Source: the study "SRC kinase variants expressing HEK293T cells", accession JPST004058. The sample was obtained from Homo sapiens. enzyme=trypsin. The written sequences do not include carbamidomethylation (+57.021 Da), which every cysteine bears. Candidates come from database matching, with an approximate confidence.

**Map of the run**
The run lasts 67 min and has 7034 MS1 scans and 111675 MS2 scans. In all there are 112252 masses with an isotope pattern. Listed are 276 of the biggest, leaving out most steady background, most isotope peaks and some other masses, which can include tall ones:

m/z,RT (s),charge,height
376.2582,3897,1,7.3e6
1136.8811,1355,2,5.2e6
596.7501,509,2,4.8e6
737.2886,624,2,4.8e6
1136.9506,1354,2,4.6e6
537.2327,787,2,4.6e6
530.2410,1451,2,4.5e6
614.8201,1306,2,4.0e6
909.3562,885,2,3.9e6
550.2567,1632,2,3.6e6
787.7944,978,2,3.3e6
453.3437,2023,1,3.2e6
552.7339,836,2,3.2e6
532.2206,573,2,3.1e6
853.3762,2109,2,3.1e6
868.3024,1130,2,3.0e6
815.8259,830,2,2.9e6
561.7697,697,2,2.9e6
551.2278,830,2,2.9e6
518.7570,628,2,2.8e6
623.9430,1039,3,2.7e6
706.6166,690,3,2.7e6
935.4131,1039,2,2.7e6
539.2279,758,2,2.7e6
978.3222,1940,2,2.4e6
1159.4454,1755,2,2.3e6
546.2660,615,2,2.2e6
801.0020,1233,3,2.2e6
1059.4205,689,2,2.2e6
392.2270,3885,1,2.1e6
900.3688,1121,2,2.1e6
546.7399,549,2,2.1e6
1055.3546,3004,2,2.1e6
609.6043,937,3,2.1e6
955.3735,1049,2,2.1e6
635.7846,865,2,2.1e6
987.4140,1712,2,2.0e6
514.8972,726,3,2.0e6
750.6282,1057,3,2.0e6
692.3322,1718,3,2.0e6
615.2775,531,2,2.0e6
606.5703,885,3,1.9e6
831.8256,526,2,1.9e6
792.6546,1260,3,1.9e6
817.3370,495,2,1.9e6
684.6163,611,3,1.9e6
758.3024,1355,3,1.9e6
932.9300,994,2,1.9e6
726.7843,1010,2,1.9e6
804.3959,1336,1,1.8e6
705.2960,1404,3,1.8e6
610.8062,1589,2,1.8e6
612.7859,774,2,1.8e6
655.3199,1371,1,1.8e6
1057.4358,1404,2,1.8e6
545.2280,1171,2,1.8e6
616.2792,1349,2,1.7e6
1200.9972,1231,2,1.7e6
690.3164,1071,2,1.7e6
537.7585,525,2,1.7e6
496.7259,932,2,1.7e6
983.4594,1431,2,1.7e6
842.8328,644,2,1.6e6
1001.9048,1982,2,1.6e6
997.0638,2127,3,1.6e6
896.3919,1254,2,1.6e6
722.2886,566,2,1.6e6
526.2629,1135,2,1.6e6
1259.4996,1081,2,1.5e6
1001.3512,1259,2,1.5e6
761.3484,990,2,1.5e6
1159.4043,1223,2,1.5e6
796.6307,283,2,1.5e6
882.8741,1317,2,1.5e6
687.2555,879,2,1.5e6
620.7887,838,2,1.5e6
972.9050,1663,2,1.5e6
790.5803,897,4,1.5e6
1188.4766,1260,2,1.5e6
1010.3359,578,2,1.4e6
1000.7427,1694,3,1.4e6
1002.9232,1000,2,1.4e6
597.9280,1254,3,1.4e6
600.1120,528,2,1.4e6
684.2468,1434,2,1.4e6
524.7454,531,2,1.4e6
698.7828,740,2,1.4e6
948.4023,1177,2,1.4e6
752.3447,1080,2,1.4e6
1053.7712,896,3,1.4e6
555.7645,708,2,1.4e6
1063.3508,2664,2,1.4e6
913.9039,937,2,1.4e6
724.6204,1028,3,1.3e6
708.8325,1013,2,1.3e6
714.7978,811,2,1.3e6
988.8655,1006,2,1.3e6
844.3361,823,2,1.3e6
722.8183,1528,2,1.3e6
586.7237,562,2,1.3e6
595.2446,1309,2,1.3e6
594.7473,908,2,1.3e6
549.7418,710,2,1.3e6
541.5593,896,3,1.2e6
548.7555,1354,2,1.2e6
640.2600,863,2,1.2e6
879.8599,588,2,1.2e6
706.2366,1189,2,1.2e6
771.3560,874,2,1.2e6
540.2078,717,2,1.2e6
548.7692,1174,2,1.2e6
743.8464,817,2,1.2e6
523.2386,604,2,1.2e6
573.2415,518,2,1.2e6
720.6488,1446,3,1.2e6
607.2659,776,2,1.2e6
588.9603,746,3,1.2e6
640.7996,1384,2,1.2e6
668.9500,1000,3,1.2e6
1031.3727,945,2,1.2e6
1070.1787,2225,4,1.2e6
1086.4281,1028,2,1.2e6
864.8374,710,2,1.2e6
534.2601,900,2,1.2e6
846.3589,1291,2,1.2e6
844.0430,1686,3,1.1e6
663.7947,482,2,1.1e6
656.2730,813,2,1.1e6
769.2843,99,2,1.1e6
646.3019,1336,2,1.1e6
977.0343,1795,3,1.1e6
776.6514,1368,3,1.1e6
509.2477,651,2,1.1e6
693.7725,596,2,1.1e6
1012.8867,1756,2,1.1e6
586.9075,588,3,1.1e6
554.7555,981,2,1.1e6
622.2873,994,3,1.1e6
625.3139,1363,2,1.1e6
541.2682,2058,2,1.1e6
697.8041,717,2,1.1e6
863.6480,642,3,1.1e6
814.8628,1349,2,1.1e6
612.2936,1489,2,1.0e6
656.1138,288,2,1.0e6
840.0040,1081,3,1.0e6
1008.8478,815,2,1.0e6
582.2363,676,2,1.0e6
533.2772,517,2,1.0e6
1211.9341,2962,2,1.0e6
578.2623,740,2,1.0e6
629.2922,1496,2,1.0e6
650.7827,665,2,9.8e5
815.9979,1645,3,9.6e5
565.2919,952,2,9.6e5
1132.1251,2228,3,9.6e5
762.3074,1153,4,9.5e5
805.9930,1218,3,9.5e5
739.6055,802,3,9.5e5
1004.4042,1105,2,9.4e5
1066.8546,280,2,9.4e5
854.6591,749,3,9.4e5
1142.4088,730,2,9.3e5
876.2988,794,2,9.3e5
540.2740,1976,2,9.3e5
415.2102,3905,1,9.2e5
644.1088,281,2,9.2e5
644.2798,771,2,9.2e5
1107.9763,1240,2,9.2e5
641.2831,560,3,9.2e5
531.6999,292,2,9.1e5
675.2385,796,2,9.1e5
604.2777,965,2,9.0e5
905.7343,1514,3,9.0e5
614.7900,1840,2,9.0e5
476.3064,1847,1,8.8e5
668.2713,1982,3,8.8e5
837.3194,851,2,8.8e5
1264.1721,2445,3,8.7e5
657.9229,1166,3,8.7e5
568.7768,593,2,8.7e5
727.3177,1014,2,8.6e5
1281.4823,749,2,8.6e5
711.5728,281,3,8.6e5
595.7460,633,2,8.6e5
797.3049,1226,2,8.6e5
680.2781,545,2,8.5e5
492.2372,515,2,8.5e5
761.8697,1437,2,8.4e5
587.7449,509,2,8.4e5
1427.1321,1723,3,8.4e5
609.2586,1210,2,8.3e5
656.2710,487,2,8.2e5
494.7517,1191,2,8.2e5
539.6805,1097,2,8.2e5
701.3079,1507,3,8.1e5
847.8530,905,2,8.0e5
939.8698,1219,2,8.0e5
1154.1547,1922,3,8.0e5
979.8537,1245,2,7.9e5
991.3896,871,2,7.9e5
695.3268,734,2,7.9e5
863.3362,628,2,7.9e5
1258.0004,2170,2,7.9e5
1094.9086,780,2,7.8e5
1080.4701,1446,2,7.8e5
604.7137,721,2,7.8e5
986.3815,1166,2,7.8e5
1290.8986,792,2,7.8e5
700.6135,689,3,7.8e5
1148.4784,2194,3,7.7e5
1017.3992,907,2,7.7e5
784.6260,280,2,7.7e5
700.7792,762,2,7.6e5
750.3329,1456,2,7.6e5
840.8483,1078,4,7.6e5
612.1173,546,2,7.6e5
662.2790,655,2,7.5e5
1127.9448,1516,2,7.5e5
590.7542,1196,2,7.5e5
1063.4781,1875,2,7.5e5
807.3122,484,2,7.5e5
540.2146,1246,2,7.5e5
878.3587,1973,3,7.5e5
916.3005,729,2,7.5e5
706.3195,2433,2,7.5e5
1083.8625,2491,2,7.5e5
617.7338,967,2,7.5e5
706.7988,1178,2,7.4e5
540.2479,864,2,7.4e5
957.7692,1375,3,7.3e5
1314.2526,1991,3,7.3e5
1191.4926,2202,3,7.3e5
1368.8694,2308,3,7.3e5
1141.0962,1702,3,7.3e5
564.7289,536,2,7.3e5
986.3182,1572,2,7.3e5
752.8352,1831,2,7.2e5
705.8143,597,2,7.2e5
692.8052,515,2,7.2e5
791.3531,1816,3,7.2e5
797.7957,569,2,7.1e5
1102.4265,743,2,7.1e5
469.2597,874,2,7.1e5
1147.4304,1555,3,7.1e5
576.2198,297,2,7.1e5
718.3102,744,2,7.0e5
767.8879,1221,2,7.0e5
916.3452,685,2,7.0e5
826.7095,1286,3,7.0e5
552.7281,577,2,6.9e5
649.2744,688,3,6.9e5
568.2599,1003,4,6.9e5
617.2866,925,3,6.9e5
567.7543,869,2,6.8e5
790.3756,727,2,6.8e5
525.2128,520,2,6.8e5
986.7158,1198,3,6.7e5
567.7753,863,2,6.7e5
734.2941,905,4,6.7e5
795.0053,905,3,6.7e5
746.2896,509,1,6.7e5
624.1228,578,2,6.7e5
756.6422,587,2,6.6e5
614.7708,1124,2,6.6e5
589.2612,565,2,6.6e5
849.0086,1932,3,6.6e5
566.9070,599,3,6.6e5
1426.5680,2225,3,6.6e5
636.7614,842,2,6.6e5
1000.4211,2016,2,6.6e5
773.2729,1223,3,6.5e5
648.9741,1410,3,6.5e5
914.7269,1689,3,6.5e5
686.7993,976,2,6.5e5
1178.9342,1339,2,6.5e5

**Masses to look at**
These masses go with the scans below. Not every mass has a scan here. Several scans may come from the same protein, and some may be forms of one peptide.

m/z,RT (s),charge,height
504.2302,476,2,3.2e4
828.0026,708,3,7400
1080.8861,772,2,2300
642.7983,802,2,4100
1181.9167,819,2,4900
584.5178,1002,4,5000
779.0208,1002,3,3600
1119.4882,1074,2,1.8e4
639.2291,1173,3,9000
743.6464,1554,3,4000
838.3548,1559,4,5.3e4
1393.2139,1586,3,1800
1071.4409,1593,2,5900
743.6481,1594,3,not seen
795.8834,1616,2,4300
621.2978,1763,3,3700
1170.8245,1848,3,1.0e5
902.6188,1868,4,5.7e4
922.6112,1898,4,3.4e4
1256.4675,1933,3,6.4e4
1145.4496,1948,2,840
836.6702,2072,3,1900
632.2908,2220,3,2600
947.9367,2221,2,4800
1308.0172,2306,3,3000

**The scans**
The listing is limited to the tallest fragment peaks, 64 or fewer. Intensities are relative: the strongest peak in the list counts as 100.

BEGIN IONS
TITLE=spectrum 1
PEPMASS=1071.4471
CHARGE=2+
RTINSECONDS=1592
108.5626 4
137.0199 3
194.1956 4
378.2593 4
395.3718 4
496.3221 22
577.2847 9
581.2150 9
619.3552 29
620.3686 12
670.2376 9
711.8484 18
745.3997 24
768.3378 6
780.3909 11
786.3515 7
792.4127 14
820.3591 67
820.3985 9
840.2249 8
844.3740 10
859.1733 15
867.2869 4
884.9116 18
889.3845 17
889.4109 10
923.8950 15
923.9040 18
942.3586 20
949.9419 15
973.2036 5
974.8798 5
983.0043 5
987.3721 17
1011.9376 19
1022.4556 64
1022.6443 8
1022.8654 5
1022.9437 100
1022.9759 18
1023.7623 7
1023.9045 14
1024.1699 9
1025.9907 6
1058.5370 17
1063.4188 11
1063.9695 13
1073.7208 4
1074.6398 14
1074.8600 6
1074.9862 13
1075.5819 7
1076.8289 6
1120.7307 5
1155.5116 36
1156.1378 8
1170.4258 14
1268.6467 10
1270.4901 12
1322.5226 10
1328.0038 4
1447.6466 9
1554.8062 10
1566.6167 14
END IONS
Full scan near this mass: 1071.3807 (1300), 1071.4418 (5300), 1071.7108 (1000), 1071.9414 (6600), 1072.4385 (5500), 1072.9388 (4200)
Candidate peptides:
1. KS(+79.97)PLAQDS(+79.97)PSQGS(+79.97)PALYR, 0.65
2. another sequence or form, 0.35
Fragment annotation:
y5: 619.36
y6: 786.35
y10: 1155.51
y11: 1322.52
y16²⁺: 923.90
b5: 577.28
b7: 820.36
b8: 987.37
y6-H2O: 768.34
y7-H3PO4: 745.40
b8-H3PO4: 889.38
precursor-H3PO4²⁺: 1022.46

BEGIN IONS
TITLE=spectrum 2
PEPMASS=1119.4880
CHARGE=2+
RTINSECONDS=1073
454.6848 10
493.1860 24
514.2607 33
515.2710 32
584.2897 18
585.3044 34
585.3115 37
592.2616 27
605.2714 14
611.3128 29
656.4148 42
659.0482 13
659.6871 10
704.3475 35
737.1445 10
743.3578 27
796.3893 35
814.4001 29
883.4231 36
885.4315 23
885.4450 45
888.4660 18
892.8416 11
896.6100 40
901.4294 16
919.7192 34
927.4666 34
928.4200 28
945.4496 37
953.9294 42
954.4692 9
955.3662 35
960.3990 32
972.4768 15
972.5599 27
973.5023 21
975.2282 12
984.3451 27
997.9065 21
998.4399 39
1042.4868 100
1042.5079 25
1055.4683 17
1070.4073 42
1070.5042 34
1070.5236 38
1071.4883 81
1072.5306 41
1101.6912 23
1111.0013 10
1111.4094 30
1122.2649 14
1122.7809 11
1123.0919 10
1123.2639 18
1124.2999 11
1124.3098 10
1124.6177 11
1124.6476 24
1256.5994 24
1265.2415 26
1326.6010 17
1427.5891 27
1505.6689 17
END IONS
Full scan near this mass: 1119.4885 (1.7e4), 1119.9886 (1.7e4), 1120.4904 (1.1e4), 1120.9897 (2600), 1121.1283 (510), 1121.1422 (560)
Candidate peptides: unidentified

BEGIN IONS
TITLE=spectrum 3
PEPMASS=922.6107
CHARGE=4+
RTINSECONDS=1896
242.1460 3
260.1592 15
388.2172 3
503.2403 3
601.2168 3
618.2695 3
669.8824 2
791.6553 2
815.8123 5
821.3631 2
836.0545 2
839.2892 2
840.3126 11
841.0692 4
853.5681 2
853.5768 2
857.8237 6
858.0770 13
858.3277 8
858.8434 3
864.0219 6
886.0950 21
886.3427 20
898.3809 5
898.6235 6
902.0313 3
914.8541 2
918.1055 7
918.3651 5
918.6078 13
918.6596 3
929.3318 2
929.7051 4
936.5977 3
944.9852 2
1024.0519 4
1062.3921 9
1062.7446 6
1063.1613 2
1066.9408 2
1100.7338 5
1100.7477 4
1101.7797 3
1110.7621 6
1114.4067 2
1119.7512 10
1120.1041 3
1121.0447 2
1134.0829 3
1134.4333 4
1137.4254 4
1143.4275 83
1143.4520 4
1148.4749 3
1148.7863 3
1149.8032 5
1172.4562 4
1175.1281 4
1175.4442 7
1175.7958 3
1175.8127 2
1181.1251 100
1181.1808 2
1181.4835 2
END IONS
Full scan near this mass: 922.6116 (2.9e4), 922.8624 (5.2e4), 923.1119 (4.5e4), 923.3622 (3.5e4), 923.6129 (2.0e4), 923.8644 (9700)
Candidate peptides:
1. T(+79.97)RDDGDEEGLLTHSEEELEHS(+79.97)QDTDADDGALQ, 0.20
2. T(+79.97)RDDGDEEGLLTHS(+79.97)EEELEHSQDTDADDGALQ, 0.20
3. T(+79.97)RDDGDEEGLLTHSEEELEHSQDT(+79.97)DADDGALQ, 0.10
4. TRDDGDEEGLLTHS(+79.97)EEELEHS(+79.97)QDTDADDGALQ, 0.10
5. another sequence or form, 0.40
The doubt is over which residue is modified.
Fragment annotation for the leading candidate:
y2: 260.16
y4: 388.22
y5: 503.24
y6: 618.27
y11: 1148.47
b20³⁺: 791.66
b26³⁺: 1024.05
b27³⁺: 1062.39
b28³⁺: 1100.73
b29³⁺: 1119.75
b30³⁺: 1143.43
b31³⁺: 1181.13
precursor-H2O⁴⁺: 918.11
precursor-NH3⁴⁺: 918.37
precursor-NH3⁴⁺+i: 918.61

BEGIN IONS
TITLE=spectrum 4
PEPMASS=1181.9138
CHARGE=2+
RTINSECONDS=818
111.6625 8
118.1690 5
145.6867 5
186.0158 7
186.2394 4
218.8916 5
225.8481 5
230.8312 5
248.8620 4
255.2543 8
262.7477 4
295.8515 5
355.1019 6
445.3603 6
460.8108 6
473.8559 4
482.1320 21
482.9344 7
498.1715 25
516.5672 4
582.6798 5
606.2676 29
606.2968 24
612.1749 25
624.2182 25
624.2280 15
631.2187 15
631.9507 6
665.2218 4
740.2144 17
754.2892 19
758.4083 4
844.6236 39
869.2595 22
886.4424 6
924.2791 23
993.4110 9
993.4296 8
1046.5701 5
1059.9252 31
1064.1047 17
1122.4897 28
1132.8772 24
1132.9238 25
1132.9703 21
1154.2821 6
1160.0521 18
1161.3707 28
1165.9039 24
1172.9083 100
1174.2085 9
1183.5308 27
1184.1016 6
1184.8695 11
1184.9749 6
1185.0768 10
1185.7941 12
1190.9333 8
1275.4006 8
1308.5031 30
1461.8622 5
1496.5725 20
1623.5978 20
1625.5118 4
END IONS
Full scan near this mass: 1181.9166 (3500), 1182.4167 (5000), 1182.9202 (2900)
Candidate peptides:
1. EQGS(+79.97)EEEGEGEEEEEEGGESK, 0.35
2. another sequence or form, 0.65
Fragment annotation:
y6: 606.27
y9: 993.41
y12: 1308.50
y15: 1623.60
b4: 482.13
b6: 740.21
b7: 869.26
precursor-H3PO4²⁺: 1132.92
precursor-H2O²⁺: 1172.91

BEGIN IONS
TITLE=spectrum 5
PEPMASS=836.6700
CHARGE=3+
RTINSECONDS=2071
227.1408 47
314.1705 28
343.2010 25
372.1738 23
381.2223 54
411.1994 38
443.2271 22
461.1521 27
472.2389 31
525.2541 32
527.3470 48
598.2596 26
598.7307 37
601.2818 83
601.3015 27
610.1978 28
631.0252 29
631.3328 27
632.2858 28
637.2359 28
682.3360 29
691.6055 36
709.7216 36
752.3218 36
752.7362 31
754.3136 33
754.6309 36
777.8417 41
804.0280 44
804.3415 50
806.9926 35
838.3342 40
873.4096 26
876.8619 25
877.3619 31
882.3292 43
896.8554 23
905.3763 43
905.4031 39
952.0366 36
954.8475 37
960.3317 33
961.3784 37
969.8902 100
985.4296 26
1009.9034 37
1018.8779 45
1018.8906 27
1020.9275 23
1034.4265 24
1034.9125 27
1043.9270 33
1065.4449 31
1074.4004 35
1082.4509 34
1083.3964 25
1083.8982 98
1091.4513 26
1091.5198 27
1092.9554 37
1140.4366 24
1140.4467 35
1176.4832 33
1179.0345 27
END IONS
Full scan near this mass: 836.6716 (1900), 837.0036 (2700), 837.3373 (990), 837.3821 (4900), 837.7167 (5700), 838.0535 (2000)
Candidate peptides:
1. ASALEEGSS(+79.97)DAS(+79.97)QELEISEHMK, 0.55
2. ASALEEGS(+79.97)SDAS(+79.97)QELEISEHMK, 0.15
3. ASALEEGSSDAS(+79.97)QELEIS(+79.97)EHMK, 0.10
4. ASALEEGSS(+79.97)DASQELEIS(+79.97)EHMK, 0.05
5. another sequence or form, 0.15
The doubt is over which residue is modified.
Fragment annotation for the leading candidate:
y7: 873.41
y14²⁺: 882.33
y17²⁺: 1018.88
y18²⁺: 1083.40
b5: 472.24
b6: 601.28
y15-H3PO4²⁺: 876.86
y16-H3PO4²⁺: 905.38
y17-H3PO4²⁺: 969.89
y18-H2O²⁺: 1074.40
int. ALE: 314.17
int. LEE: 372.17
y15-H3PO4²⁺+i: 877.36

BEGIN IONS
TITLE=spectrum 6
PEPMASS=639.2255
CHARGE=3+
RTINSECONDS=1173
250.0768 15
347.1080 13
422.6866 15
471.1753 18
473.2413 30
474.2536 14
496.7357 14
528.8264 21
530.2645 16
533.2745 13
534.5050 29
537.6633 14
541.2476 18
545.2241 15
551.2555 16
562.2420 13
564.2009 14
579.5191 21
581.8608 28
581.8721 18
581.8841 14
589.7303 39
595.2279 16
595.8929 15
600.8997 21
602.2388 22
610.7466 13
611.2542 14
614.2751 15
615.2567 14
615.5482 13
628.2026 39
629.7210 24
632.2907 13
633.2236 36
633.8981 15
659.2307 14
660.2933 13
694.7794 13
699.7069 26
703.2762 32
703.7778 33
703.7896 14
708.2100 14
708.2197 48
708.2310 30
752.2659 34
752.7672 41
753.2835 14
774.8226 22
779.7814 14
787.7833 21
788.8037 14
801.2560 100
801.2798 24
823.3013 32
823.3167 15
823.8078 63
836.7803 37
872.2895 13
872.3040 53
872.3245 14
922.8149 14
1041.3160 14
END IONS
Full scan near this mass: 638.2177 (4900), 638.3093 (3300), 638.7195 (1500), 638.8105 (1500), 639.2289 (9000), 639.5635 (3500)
Candidate peptides:
1. ATAAWCTDS(+79.97)GS(+79.97)DDSRR, 0.55
2. ATAAWCTDS(+79.97)GSDDS(+79.97)RR, 0.25
3. ATAAWCTDSGS(+79.97)DDS(+79.97)RR, 0.15
The doubt is over which residue is modified.
Fragment annotation for the leading candidate:
y4: 533.27
y7: 872.32
y10²⁺: 628.20
y11²⁺: 708.22
y12²⁺: 801.26
y13²⁺: 836.78
y14²⁺: 872.29
y14³⁺: 581.86
y15²⁺: 922.81
y15³⁺: 615.55
y8-H3PO4²⁺: 471.18
y11-H3PO4²⁺: 659.23
y11-NH3²⁺: 699.71
y12-H3PO4²⁺: 752.27
y13-H3PO4²⁺: 787.78
y14-H3PO4²⁺: 823.30
precursor-H2O³⁺: 633.22
y12-H3PO4²⁺+i: 752.77
y14-H3PO4²⁺+i: 823.81

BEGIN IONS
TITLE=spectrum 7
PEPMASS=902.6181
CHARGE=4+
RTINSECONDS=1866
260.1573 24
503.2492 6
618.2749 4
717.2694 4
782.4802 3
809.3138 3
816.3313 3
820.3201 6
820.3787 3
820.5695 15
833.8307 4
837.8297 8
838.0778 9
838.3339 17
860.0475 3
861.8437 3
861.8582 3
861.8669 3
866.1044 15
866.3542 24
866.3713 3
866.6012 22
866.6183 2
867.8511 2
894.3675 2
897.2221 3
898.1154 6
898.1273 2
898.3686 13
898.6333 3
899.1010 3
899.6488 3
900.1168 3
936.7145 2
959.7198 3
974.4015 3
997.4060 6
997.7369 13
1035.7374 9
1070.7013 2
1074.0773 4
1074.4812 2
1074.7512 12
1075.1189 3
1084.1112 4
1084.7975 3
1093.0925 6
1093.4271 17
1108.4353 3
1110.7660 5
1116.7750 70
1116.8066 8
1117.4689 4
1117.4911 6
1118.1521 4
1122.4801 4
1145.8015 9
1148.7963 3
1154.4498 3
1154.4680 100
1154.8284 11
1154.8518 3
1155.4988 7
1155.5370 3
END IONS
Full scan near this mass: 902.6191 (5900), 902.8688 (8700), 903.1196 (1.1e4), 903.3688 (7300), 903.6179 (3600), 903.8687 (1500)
Candidate peptides:
1. TRDDGDEEGLLTHS(+79.97)EEELEHSQDTDADDGALQ, 0.20
2. TRDDGDEEGLLTHSEEELEHS(+79.97)QDTDADDGALQ, 0.15
3. TRDDGDEEGLLTHSEEELEHSQDT(+79.97)DADDGALQ, 0.10
4. TRDDGDEEGLLT(+79.97)HSEEELEHSQDTDADDGALQ, 0.05
5. another sequence or form, 0.50
The doubt is over which residue is modified.
Fragment annotation for the leading candidate:
y2: 260.16
y5: 503.25
y6: 618.27
y30⁴⁺: 838.33
b17²⁺: 997.41
b27³⁺: 1035.74
b28³⁺: 1074.08
b29³⁺: 1093.09
b30³⁺: 1116.78
b31³⁺: 1154.47
precursor-H2O⁴⁺: 898.12
precursor-NH3⁴⁺: 898.37
b29³⁺+i: 1093.43

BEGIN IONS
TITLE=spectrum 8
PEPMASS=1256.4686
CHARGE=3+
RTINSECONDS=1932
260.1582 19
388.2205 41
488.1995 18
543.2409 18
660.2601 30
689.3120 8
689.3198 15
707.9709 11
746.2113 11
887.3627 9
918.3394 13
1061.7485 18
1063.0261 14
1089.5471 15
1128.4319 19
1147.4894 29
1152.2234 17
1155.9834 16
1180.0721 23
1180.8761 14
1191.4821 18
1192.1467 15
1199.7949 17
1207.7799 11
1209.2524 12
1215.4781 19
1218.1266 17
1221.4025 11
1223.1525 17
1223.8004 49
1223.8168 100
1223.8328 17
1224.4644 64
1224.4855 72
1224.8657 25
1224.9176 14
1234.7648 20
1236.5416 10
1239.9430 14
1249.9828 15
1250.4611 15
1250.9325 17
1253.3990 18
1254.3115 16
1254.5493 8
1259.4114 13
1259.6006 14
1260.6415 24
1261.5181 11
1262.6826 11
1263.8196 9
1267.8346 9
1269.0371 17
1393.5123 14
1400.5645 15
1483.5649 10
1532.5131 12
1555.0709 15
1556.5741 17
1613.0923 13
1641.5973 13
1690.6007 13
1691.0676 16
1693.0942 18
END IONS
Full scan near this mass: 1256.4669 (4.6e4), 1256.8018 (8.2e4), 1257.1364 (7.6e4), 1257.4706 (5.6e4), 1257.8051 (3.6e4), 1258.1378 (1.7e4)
Candidate peptides:
1. TRDDGDEEGLLTHS(+79.97)EEELEHS(+79.97)QDT(+79.97)DADDGALQ, 0.20
2. TRDDGDEEGLLT(+79.97)HSEEELEHS(+79.97)QDT(+79.97)DADDGALQ, 0.15
3. TRDDGDEEGLLT(+79.97)HS(+79.97)EEELEHS(+79.97)QDTDADDGALQ, 0.10
4. TRDDGDEEGLLT(+79.97)HS(+79.97)EEELEHSQDT(+79.97)DADDGALQ, 0.05
5. another sequence or form, 0.50
The doubt is over which residue is modified.
Fragment annotation for the leading candidate:
y2: 260.16
y4: 388.22
y7: 689.31
y13: 1532.51
b6: 660.26
b8: 918.34
b28²⁺: 1690.60
y9-H3PO4: 887.36
y20-NH3²⁺: 1224.92
b28-H3PO4²⁺: 1641.60
precursor-H3PO4³⁺: 1223.80
precursor-H2O³⁺: 1250.46

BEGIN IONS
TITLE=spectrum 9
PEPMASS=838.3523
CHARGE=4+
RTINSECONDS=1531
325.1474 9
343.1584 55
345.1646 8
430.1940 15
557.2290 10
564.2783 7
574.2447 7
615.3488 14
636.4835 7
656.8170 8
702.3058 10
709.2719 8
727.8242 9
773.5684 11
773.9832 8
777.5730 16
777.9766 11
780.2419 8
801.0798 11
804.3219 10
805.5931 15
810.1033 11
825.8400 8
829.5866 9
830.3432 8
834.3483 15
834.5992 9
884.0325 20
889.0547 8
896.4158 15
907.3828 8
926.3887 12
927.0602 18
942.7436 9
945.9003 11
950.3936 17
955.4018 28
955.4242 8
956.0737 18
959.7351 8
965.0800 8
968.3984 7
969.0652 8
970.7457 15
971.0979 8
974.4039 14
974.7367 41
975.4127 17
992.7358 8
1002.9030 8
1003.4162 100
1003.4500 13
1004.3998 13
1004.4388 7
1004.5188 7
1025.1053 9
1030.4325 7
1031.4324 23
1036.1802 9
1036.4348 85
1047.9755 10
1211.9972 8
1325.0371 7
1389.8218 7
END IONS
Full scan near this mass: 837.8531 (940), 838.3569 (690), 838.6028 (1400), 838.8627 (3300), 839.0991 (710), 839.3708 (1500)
Candidate peptides:
1. DQVSGSGANNTEWDTGYDS(+79.97)DERRDAPSVNK, 0.40
2. DQVSGSGANNTEWDT(+79.97)GYDSDERRDAPSVNK, 0.35
3. DQVSGSGANNTEWDTGYDSDERRDAPS(+79.97)VNK, 0.10
4. another sequence or form, 0.15
The doubt is over which residue is modified.
Fragment annotation for the leading candidate:
y6: 615.35
y17²⁺: 1002.90
y19³⁺: 773.98
y22²⁺: 1325.04
y23³⁺: 907.38
y24³⁺: 926.39
y25³⁺: 955.40
y26³⁺: 974.40
y27³⁺: 1003.42
y28³⁺: 1036.43
b3: 343.16
b4: 430.19
b6: 574.24
b8: 702.31
b11: 1031.43
y16-H3PO4²⁺: 896.42
b3-H2O: 325.15
b6-NH3: 557.23
a11: 1003.45
y26³⁺+i: 974.74

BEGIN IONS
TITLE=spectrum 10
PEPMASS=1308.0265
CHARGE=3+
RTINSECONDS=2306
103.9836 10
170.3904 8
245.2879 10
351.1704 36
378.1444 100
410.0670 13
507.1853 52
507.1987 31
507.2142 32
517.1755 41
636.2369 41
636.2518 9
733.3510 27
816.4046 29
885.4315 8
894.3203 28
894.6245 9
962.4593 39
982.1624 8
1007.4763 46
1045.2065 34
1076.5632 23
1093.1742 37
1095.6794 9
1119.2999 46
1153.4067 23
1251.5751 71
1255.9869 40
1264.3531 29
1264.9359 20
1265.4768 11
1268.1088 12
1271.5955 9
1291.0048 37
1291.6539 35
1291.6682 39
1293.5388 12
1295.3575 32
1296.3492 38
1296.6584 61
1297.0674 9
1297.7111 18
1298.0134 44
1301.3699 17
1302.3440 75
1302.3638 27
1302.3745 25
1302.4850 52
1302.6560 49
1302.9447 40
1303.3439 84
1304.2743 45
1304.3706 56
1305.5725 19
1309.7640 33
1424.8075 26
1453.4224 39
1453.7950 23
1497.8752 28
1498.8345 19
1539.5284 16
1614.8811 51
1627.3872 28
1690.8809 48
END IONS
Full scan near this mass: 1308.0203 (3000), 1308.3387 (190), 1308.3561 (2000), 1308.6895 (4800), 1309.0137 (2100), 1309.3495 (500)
Candidate peptides: no confident match

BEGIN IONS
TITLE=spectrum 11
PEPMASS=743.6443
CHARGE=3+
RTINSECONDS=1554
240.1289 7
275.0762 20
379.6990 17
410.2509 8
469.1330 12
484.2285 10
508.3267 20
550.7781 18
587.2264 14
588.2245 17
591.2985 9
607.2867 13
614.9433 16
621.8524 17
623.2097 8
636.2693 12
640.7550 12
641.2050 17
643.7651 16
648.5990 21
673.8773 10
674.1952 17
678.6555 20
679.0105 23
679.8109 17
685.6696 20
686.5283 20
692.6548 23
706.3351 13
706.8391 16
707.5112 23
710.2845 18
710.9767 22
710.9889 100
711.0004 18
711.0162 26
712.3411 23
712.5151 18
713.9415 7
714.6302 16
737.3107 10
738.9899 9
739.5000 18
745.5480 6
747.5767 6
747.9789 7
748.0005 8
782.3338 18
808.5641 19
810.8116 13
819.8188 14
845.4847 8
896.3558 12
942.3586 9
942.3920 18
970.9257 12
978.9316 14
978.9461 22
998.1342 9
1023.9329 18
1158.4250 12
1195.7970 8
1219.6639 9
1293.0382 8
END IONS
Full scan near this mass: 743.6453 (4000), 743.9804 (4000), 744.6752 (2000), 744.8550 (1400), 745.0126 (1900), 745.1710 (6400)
Candidate peptides:
1. S(+79.97)PPRPSPGSLHY(+79.97)SDEDVTK, 0.25
2. SPPRPS(+79.97)PGSLHY(+79.97)SDEDVTK, 0.25
3. SPPRPS(+79.97)PGSLHYS(+79.97)DEDVTK, 0.10
4. S(+79.97)PPRPSPGSLHYS(+79.97)DEDVTK, 0.10
5. another sequence or form, 0.30
The doubt is over which residue is modified.
Fragment annotation for the leading candidate:
y5: 591.30
y6: 706.34
y9²⁺: 587.23
y10²⁺: 643.77
b14²⁺: 819.82
b7-NH3: 782.33
b8-H3PO4²⁺: 379.70
b12-NH3²⁺: 710.28
b14-H2O²⁺: 810.81
b17-H3PO4²⁺: 942.39
precursor-H3PO4³⁺: 710.99

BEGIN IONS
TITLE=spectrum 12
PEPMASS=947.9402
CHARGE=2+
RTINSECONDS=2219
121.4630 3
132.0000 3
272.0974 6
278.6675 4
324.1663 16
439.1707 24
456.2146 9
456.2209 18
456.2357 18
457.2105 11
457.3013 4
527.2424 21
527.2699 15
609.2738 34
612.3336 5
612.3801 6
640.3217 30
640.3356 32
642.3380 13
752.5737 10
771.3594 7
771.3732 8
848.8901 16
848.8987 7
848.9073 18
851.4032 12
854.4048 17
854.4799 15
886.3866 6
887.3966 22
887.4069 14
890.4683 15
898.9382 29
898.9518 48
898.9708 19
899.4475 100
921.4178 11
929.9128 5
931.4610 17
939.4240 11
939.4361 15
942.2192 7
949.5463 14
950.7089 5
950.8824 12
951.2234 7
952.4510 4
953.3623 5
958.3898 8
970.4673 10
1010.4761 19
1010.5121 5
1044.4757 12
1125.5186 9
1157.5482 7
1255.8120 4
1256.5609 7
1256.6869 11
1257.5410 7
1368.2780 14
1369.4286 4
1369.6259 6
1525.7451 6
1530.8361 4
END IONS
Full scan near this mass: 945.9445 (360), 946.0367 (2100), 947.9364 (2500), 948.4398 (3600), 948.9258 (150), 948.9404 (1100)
Candidate peptides:
1. TPQEAIMDGTEIAVS(+79.97)PR, 0.98
Fragment annotation:
y3: 439.17
y5: 609.27
y7: 851.40
y8: 952.45
y15²⁺: 848.89
b4: 456.21
b5: 527.24
b6: 640.34
b7: 771.37
b8: 886.39
b10: 1044.48
y8-H3PO4: 854.48
y11-H3PO4: 1157.55
b15-H3PO4: 1525.75
a6: 612.33
precursor-H3PO4²⁺: 898.95
precursor-NH3²⁺: 939.42
precursor-H3PO4²⁺+i: 899.45

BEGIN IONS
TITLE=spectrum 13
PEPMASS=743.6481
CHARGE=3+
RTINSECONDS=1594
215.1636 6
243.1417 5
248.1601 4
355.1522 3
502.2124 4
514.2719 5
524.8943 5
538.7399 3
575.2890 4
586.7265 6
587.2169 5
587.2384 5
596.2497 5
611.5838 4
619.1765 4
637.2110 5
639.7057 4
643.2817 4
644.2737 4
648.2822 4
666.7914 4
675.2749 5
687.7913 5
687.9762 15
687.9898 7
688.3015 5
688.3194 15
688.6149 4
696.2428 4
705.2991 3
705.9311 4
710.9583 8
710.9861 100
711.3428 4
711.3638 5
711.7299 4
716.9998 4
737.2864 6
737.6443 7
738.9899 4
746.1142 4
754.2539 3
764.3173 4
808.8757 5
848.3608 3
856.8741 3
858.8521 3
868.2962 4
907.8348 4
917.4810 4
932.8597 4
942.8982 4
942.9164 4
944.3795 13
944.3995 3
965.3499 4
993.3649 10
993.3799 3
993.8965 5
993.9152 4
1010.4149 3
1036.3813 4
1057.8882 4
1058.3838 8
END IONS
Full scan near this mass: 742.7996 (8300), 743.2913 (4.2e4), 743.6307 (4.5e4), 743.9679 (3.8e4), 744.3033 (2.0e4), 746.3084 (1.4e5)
Candidate peptides:
1. S(+79.97)PPRPSPGSLHYS(+79.97)DEDVTK, 0.25
2. S(+79.97)PPRPSPGSLHY(+79.97)SDEDVTK, 0.15
3. SPPRPS(+79.97)PGSLHYS(+79.97)DEDVTK, 0.10
4. SPPRPS(+79.97)PGSLHY(+79.97)SDEDVTK, 0.05
5. another sequence or form, 0.45
The doubt is over which residue is modified.
Fragment annotation for the leading candidate:
y2: 248.16
y8: 1036.38
y9²⁺: 587.22
y13²⁺: 764.32
y18³⁺: 687.98
y6-H2O: 688.32
b16-H2O²⁺: 932.86
precursor-H3PO4³⁺: 710.99
precursor-H2O³⁺: 737.64

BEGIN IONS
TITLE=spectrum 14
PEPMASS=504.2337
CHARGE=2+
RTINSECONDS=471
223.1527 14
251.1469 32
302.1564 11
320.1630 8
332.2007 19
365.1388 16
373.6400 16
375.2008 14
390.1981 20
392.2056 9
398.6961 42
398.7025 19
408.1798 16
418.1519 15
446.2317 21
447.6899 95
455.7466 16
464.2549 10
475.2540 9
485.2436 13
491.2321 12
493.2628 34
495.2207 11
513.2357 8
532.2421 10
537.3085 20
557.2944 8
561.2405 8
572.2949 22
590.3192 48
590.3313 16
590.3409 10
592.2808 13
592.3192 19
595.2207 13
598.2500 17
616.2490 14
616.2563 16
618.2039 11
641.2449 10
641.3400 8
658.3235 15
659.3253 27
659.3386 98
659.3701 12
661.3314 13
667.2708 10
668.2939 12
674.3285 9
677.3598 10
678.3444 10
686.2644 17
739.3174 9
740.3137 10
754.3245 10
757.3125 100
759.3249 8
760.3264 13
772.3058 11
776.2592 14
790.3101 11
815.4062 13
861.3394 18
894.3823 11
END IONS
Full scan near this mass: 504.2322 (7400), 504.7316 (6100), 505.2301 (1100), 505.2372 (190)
Candidate peptides:
1. LHS(+79.97)PTSSAK, 0.99
Fragment annotation:
y5: 493.26
y6: 590.32
y7: 757.31
y8: 894.38
y8²⁺: 447.69
b2: 251.15
b3: 418.15
b5: 616.25
b7: 790.31
b8: 861.34
y5-H2O: 475.25
y6-H2O: 572.29
y7-H3PO4: 659.34
y8-H3PO4²⁺: 398.70
b5-H2O: 598.25
b7-H2O: 772.31
a2: 223.15
precursor-H2O²⁺: 495.22

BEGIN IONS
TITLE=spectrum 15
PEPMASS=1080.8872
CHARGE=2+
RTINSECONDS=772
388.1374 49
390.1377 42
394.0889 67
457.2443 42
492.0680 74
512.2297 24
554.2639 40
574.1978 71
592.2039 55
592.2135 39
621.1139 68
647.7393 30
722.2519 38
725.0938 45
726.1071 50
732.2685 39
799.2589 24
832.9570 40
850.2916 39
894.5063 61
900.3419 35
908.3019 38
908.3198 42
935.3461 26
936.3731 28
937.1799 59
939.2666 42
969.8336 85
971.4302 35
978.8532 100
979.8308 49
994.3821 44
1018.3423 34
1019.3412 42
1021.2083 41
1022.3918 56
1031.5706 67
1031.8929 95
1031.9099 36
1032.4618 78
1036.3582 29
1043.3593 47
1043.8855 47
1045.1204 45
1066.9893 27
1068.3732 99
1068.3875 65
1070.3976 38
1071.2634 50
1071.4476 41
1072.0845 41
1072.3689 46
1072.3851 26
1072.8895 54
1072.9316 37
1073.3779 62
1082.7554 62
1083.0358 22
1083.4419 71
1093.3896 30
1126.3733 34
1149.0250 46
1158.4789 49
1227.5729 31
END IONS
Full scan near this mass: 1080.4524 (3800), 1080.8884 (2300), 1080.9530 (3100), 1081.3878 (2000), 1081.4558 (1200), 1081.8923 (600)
Candidate peptides:
1. KAEQGS(+79.97)EEEGEGEEEEEEG, 0.80
2. another sequence or form, 0.20
Fragment annotation:
y5: 592.21
y7: 850.29
y9: 1036.36
y10: 1093.39
b4: 457.24
b9: 1068.39
b17²⁺: 978.85
b18²⁺: 1043.36
y5-H2O: 574.20
y9-H2O: 1018.34
b12-NH3²⁺: 647.74
b17-H2O²⁺: 969.83
b18-H3PO4²⁺: 994.38
precursor-H3PO4²⁺: 1031.89
precursor-NH3²⁺: 1072.37
int. EEE: 388.14
y9-H2O+i: 1019.34

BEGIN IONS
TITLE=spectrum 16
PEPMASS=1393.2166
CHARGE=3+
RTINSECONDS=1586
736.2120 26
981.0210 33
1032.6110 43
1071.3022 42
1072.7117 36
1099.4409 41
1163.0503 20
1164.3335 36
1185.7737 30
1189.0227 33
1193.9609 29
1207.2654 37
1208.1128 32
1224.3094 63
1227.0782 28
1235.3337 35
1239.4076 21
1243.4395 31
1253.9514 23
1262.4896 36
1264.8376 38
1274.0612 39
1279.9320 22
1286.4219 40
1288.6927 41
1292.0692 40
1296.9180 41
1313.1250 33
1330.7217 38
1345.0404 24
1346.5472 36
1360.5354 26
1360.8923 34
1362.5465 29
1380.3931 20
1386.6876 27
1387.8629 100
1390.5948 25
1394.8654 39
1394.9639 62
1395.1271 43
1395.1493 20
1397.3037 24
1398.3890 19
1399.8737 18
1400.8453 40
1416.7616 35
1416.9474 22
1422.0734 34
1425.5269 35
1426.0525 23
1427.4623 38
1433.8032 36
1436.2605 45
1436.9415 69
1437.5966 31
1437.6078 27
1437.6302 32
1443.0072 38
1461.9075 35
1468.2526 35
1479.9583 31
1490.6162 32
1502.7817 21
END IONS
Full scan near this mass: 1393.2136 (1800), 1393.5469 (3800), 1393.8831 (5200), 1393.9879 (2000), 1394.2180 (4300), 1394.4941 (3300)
Candidate peptides: no confident match

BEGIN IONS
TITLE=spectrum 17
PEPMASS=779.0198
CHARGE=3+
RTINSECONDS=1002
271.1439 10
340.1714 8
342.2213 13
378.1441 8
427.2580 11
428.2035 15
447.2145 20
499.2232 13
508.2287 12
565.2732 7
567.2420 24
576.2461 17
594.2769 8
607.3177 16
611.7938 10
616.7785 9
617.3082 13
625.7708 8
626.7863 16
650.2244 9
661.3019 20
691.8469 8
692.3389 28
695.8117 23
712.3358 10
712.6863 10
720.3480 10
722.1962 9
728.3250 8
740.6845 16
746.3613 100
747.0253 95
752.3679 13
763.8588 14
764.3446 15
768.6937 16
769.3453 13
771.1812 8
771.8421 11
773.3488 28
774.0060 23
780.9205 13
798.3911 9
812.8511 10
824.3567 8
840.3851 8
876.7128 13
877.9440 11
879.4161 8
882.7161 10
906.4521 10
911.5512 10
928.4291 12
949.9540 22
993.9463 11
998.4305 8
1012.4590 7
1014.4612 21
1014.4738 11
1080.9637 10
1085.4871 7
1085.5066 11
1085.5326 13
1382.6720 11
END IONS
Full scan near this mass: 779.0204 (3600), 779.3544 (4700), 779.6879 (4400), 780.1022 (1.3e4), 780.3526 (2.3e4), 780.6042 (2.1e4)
Candidate peptides:
1. RNS(+79.97)RTEEPTVASESVENGHR, 0.85
2. RNSRT(+79.97)EEPTVASESVENGHR, 0.15
The doubt is over which residue is modified.
Fragment annotation for the leading candidate:
y7: 798.39
y9: 1014.46
y10: 1085.51
y13: 1382.67
y13²⁺: 691.85
b6: 824.36
b9²⁺: 576.25
b10²⁺: 625.77
b11²⁺: 661.30
b13²⁺: 769.35
b14²⁺: 812.85
b18²⁺: 1012.46
b19²⁺: 1080.96
y5-H2O: 594.28
y9-NH3²⁺: 499.22
b3-H3PO4: 340.17
b7-H3PO4²⁺: 428.20
b9-H2O²⁺: 567.24
b10-H2O²⁺: 616.78
b12-H2O²⁺: 695.81
b13-H3PO4²⁺: 720.35
b14-H3PO4²⁺: 763.86
precursor-H3PO4³⁺: 746.36
precursor-NH3³⁺: 773.35

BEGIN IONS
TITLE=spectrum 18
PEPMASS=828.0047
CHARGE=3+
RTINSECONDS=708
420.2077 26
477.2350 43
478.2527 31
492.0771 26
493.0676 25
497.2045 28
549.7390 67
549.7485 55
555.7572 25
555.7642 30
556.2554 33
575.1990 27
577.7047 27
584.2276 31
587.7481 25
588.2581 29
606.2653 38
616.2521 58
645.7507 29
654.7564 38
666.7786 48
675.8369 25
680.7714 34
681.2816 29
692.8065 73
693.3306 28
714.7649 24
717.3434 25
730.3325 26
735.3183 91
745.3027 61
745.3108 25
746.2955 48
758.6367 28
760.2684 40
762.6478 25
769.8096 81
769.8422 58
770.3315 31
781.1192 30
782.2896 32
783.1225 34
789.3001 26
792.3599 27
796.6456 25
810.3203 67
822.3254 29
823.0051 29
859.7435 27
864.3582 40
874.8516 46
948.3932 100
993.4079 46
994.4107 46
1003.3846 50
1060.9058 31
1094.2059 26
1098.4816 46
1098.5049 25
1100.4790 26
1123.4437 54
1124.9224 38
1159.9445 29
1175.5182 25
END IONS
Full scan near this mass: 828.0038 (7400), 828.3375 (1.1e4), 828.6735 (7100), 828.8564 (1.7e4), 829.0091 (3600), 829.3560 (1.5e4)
Candidate peptides:
1. KAEQGSEEEGEGEEEEEEGGESK, 0.99
Fragment annotation:
y4: 420.21
y5: 477.24
y6: 606.27
y7: 735.32
y8: 864.36
y9: 993.41
y9²⁺: 497.20
y12²⁺: 654.76
b7: 730.33
b11²⁺: 587.75
b12²⁺: 616.25
b13²⁺: 680.77
b14²⁺: 745.30
b18²⁺: 1003.38
b21²⁺: 1124.92
y6-H2O: 588.26
y12-H2O²⁺: 645.75
b22-NH3²⁺: 1159.94
precursor-NH3³⁺: 822.33
y9+i: 994.41

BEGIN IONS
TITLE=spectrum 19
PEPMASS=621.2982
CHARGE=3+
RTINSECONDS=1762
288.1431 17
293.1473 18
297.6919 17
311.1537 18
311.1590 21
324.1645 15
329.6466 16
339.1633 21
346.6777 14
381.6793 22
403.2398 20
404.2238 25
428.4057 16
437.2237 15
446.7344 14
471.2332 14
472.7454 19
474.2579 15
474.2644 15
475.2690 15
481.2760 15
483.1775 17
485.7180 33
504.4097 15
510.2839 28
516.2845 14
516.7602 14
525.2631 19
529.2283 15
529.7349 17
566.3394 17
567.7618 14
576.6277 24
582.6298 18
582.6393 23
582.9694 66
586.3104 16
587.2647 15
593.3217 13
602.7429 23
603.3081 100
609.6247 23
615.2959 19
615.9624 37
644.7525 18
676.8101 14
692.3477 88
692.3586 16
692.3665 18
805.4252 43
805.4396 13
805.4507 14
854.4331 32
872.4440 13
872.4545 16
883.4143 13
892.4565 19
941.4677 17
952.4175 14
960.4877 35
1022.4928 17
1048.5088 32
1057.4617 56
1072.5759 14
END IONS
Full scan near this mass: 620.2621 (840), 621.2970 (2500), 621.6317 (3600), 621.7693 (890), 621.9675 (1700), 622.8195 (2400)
Candidate peptides:
1. LHNQQALSSS(+79.97)IEEGLR, 0.50
2. LHNQQALSS(+79.97)SIEEGLR, 0.35
The doubt is over which residue is modified.
Fragment annotation for the leading candidate:
y4: 474.26
y5: 603.31
y8²⁺: 485.72
y9: 1057.46
y9²⁺: 529.23
b5²⁺: 311.16
b6: 692.35
b6²⁺: 346.68
b7: 805.43
b8: 892.46
b8²⁺: 446.73
y8-H3PO4: 872.44
y8-H2O: 952.42
y10-H3PO4: 1072.58
y12-NH3²⁺: 676.81
b10-H3PO4: 1048.51
precursor-H2O³⁺: 615.30
y9²⁺+i: 529.73

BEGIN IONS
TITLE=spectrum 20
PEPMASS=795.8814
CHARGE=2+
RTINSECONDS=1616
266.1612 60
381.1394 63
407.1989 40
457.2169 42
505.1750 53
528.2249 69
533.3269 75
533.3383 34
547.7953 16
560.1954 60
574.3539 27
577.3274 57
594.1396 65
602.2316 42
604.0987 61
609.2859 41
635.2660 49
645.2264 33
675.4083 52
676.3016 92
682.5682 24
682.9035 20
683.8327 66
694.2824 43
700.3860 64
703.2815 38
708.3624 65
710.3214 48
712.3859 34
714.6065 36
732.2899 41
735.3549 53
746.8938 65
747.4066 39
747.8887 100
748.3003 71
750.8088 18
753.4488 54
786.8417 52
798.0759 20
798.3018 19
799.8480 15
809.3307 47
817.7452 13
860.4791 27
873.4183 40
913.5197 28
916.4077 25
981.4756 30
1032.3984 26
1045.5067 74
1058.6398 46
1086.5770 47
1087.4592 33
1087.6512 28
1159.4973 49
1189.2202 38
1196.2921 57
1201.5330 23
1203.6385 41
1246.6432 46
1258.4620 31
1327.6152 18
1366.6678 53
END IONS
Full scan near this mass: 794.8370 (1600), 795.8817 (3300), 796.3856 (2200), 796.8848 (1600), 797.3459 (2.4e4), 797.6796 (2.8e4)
Candidate peptides:
1. SHLS(+79.97)PEQGTGIISGK, 0.80
2. S(+79.97)HLSPEQGTGIISGK, 0.10
The doubt is over which residue is modified.
Fragment annotation for the leading candidate:
y6: 574.35
y7: 675.41
y9: 860.48
y11: 1086.58
y13: 1366.67
y13²⁺: 683.83
b4: 505.18
b5: 602.23
b4-H3PO4: 407.20
precursor-H3PO4²⁺: 746.89

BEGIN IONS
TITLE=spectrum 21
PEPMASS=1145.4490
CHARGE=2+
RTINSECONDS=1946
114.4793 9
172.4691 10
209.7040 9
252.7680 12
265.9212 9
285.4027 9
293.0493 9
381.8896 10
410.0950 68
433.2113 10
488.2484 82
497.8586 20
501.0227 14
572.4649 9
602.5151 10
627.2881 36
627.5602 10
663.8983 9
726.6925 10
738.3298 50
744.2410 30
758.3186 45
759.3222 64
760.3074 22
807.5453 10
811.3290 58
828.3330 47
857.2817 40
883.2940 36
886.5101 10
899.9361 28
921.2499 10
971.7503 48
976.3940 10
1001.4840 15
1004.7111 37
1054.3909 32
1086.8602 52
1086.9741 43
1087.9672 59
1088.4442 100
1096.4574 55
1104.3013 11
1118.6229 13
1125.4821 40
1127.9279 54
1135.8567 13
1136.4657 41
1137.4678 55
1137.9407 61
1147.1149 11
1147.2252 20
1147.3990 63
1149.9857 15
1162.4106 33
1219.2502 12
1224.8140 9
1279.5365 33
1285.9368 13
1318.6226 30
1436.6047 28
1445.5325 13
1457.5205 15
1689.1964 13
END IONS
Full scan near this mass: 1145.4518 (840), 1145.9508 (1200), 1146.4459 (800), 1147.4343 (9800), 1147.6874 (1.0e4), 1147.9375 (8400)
Candidate peptides:
1. TQSFYMSS(+79.97)PGPSEYCPSER, 0.70
2. TQSFYMSSPGPS(+79.97)EYCPSER, 0.10
3. TQSFYMS(+79.97)SPGPSEYCPSER, 0.05
4. another sequence or form, 0.15
The doubt is over which residue is modified.
Fragment annotation for the leading candidate:
y4: 488.25
y6: 811.33
y12: 1445.53
b5: 627.29
b6: 758.32
b7-NH3: 828.33
precursor-H3PO4²⁺: 1096.46

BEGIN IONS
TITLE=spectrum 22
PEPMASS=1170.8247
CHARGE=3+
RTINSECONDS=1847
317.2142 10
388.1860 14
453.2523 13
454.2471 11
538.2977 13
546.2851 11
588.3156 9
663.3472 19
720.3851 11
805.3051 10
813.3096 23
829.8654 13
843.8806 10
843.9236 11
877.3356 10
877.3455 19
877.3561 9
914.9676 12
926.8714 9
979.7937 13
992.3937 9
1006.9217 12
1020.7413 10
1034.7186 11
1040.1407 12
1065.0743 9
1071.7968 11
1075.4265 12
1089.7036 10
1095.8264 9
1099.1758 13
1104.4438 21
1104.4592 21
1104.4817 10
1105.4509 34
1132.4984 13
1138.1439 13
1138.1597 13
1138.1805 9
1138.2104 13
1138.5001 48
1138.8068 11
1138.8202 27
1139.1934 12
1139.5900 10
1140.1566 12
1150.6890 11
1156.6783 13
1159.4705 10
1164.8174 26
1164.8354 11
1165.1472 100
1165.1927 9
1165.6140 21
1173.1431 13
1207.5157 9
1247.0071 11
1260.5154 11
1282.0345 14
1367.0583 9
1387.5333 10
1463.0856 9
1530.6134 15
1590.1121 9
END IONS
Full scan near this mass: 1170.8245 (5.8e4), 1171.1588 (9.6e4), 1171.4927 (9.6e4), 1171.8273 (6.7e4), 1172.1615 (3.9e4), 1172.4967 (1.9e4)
Candidate peptides:
1. QAPGVGAVGGGS(+79.97)PEREEVGAGYNSEDEY(+79.97)EAAAAR, 0.50
2. QAPGVGAVGGGS(+79.97)PEREEVGAGY(+79.97)NSEDEYEAAAAR, 0.20
3. QAPGVGAVGGGS(+79.97)PEREEVGAGYNS(+79.97)EDEYEAAAAR, 0.20
The doubt is over which residue is modified.
Fragment annotation for the leading candidate:
y6: 588.32
y9: 1075.43
y14²⁺: 813.31
y16²⁺: 877.34
y17²⁺: 926.87
y22²⁺: 1247.01
y25²⁺: 1387.53
y32³⁺: 1104.46
b5: 453.25
b17²⁺: 829.87
y26-H3PO4²⁺: 1367.06
b8-NH3: 663.35
precursor-H3PO4³⁺: 1138.16
precursor-H2O³⁺: 1164.82
precursor-NH3³⁺: 1165.15
precursor-H3PO4³⁺+i: 1138.50

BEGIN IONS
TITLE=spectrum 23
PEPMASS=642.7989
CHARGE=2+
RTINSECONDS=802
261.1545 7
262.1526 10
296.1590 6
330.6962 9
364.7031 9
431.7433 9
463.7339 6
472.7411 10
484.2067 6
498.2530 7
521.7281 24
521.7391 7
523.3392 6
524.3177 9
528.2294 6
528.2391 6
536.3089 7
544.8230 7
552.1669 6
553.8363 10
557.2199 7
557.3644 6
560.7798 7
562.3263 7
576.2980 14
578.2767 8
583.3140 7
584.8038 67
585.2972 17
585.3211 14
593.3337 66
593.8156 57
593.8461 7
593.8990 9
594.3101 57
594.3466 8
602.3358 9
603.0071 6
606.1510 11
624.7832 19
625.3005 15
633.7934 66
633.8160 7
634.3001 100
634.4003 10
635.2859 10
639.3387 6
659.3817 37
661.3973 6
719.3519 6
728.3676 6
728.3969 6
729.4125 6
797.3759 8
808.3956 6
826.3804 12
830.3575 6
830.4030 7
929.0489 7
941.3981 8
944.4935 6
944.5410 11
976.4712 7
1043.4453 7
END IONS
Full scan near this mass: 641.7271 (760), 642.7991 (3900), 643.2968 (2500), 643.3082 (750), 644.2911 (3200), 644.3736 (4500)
Candidate peptides:
1. ELTDS(+79.97)PATSKR, 0.99
Fragment annotation:
y5: 562.33
y6: 659.38
y7: 826.38
y8: 941.40
y9²⁺: 521.73
y10²⁺: 578.28
y7-H3PO4: 728.40
y7-H3PO4²⁺: 364.70
y9-H3PO4: 944.49
y9-H3PO4²⁺: 472.74
b5-H3PO4: 528.23
b8-H3PO4: 797.38
precursor-H3PO4²⁺: 593.82
precursor-H2O²⁺: 633.79
precursor-H2O²⁺+i: 634.30

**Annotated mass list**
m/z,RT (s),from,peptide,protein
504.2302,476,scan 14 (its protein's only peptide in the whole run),LHS(+79.97)PTSSAK,TBC1D8B (rests on one peptide)
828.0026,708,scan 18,KAEQGSEEEGEGEEEEEEGGESK,ABCF1
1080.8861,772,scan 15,KAEQGS(+79.97)EEEGEGEEEEEEG (uncertain),"ABCF1, if the peptide is right"
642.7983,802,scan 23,ELTDS(+79.97)PATSKR,ZFHX3
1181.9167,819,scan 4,EQGS(+79.97)EEEGEGEEEEEEGGESK (only a guess),"ABCF1, if the peptide is right"
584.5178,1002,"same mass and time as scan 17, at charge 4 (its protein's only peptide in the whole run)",RNS(+79.97)RTEEPTVASESVENGHR (site uncertain),NCOA6 (rests on one peptide)
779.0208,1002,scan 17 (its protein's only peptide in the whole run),RNS(+79.97)RTEEPTVASESVENGHR (site uncertain),NCOA6 (rests on one peptide)
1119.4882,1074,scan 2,unassigned,-
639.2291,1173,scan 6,ATAAWCTDS(+79.97)GS(+79.97)DDSRR (site uncertain),WDFY3
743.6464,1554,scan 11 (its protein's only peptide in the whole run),S(+79.97)PPRPSPGSLHY(+79.97)SDEDVTK (only a guess),"SDK2, if the peptide is right (rests on one peptide)"
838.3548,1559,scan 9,DQVSGSGANNTEWDTGYDS(+79.97)DERRDAPSVNK (site uncertain),FRS2
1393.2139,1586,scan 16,unassigned,-
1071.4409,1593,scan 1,KS(+79.97)PLAQDS(+79.97)PSQGS(+79.97)PALYR (uncertain),"CDCA2, if the peptide is right"
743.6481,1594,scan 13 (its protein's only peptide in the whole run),S(+79.97)PPRPSPGSLHYS(+79.97)DEDVTK (only a guess),"SDK2, if the peptide is right (rests on one peptide)"
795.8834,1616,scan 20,SHLS(+79.97)PEQGTGIISGK (site uncertain),ZBTB8A
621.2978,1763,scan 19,LHNQQALSSS(+79.97)IEEGLR (site uncertain),RING1
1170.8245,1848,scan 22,QAPGVGAVGGGS(+79.97)PEREEVGAGYNSEDEY(+79.97)EAAAAR (site uncertain),OTUD5
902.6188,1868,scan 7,TRDDGDEEGLLTHS(+79.97)EEELEHSQDTDADDGALQ (only a guess),"RALY, if the peptide is right"
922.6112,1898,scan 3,T(+79.97)RDDGDEEGLLTHSEEELEHS(+79.97)QDTDADDGALQ (only a guess),"RALY, if the peptide is right"
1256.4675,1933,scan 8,TRDDGDEEGLLTHS(+79.97)EEELEHS(+79.97)QDT(+79.97)DADDGALQ (only a guess),"RALY, if the peptide is right"
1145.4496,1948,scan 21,TQSFYMSS(+79.97)PGPSEYCPSER (site uncertain),SPIRE1
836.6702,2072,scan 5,ASALEEGSS(+79.97)DAS(+79.97)QELEISEHMK (site uncertain),CEP164
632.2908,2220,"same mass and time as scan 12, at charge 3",TPQEAIMDGTEIAVS(+79.97)PR,RING1
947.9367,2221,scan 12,TPQEAIMDGTEIAVS(+79.97)PR,RING1
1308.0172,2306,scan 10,unassigned,-

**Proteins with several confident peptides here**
- Scans 12 and 19: 2 peptides of E3 ubiquitin-protein ligase RING1 (RING1, Q06587). These scans cover residues 24-40 and 131-146 of its 406 residues.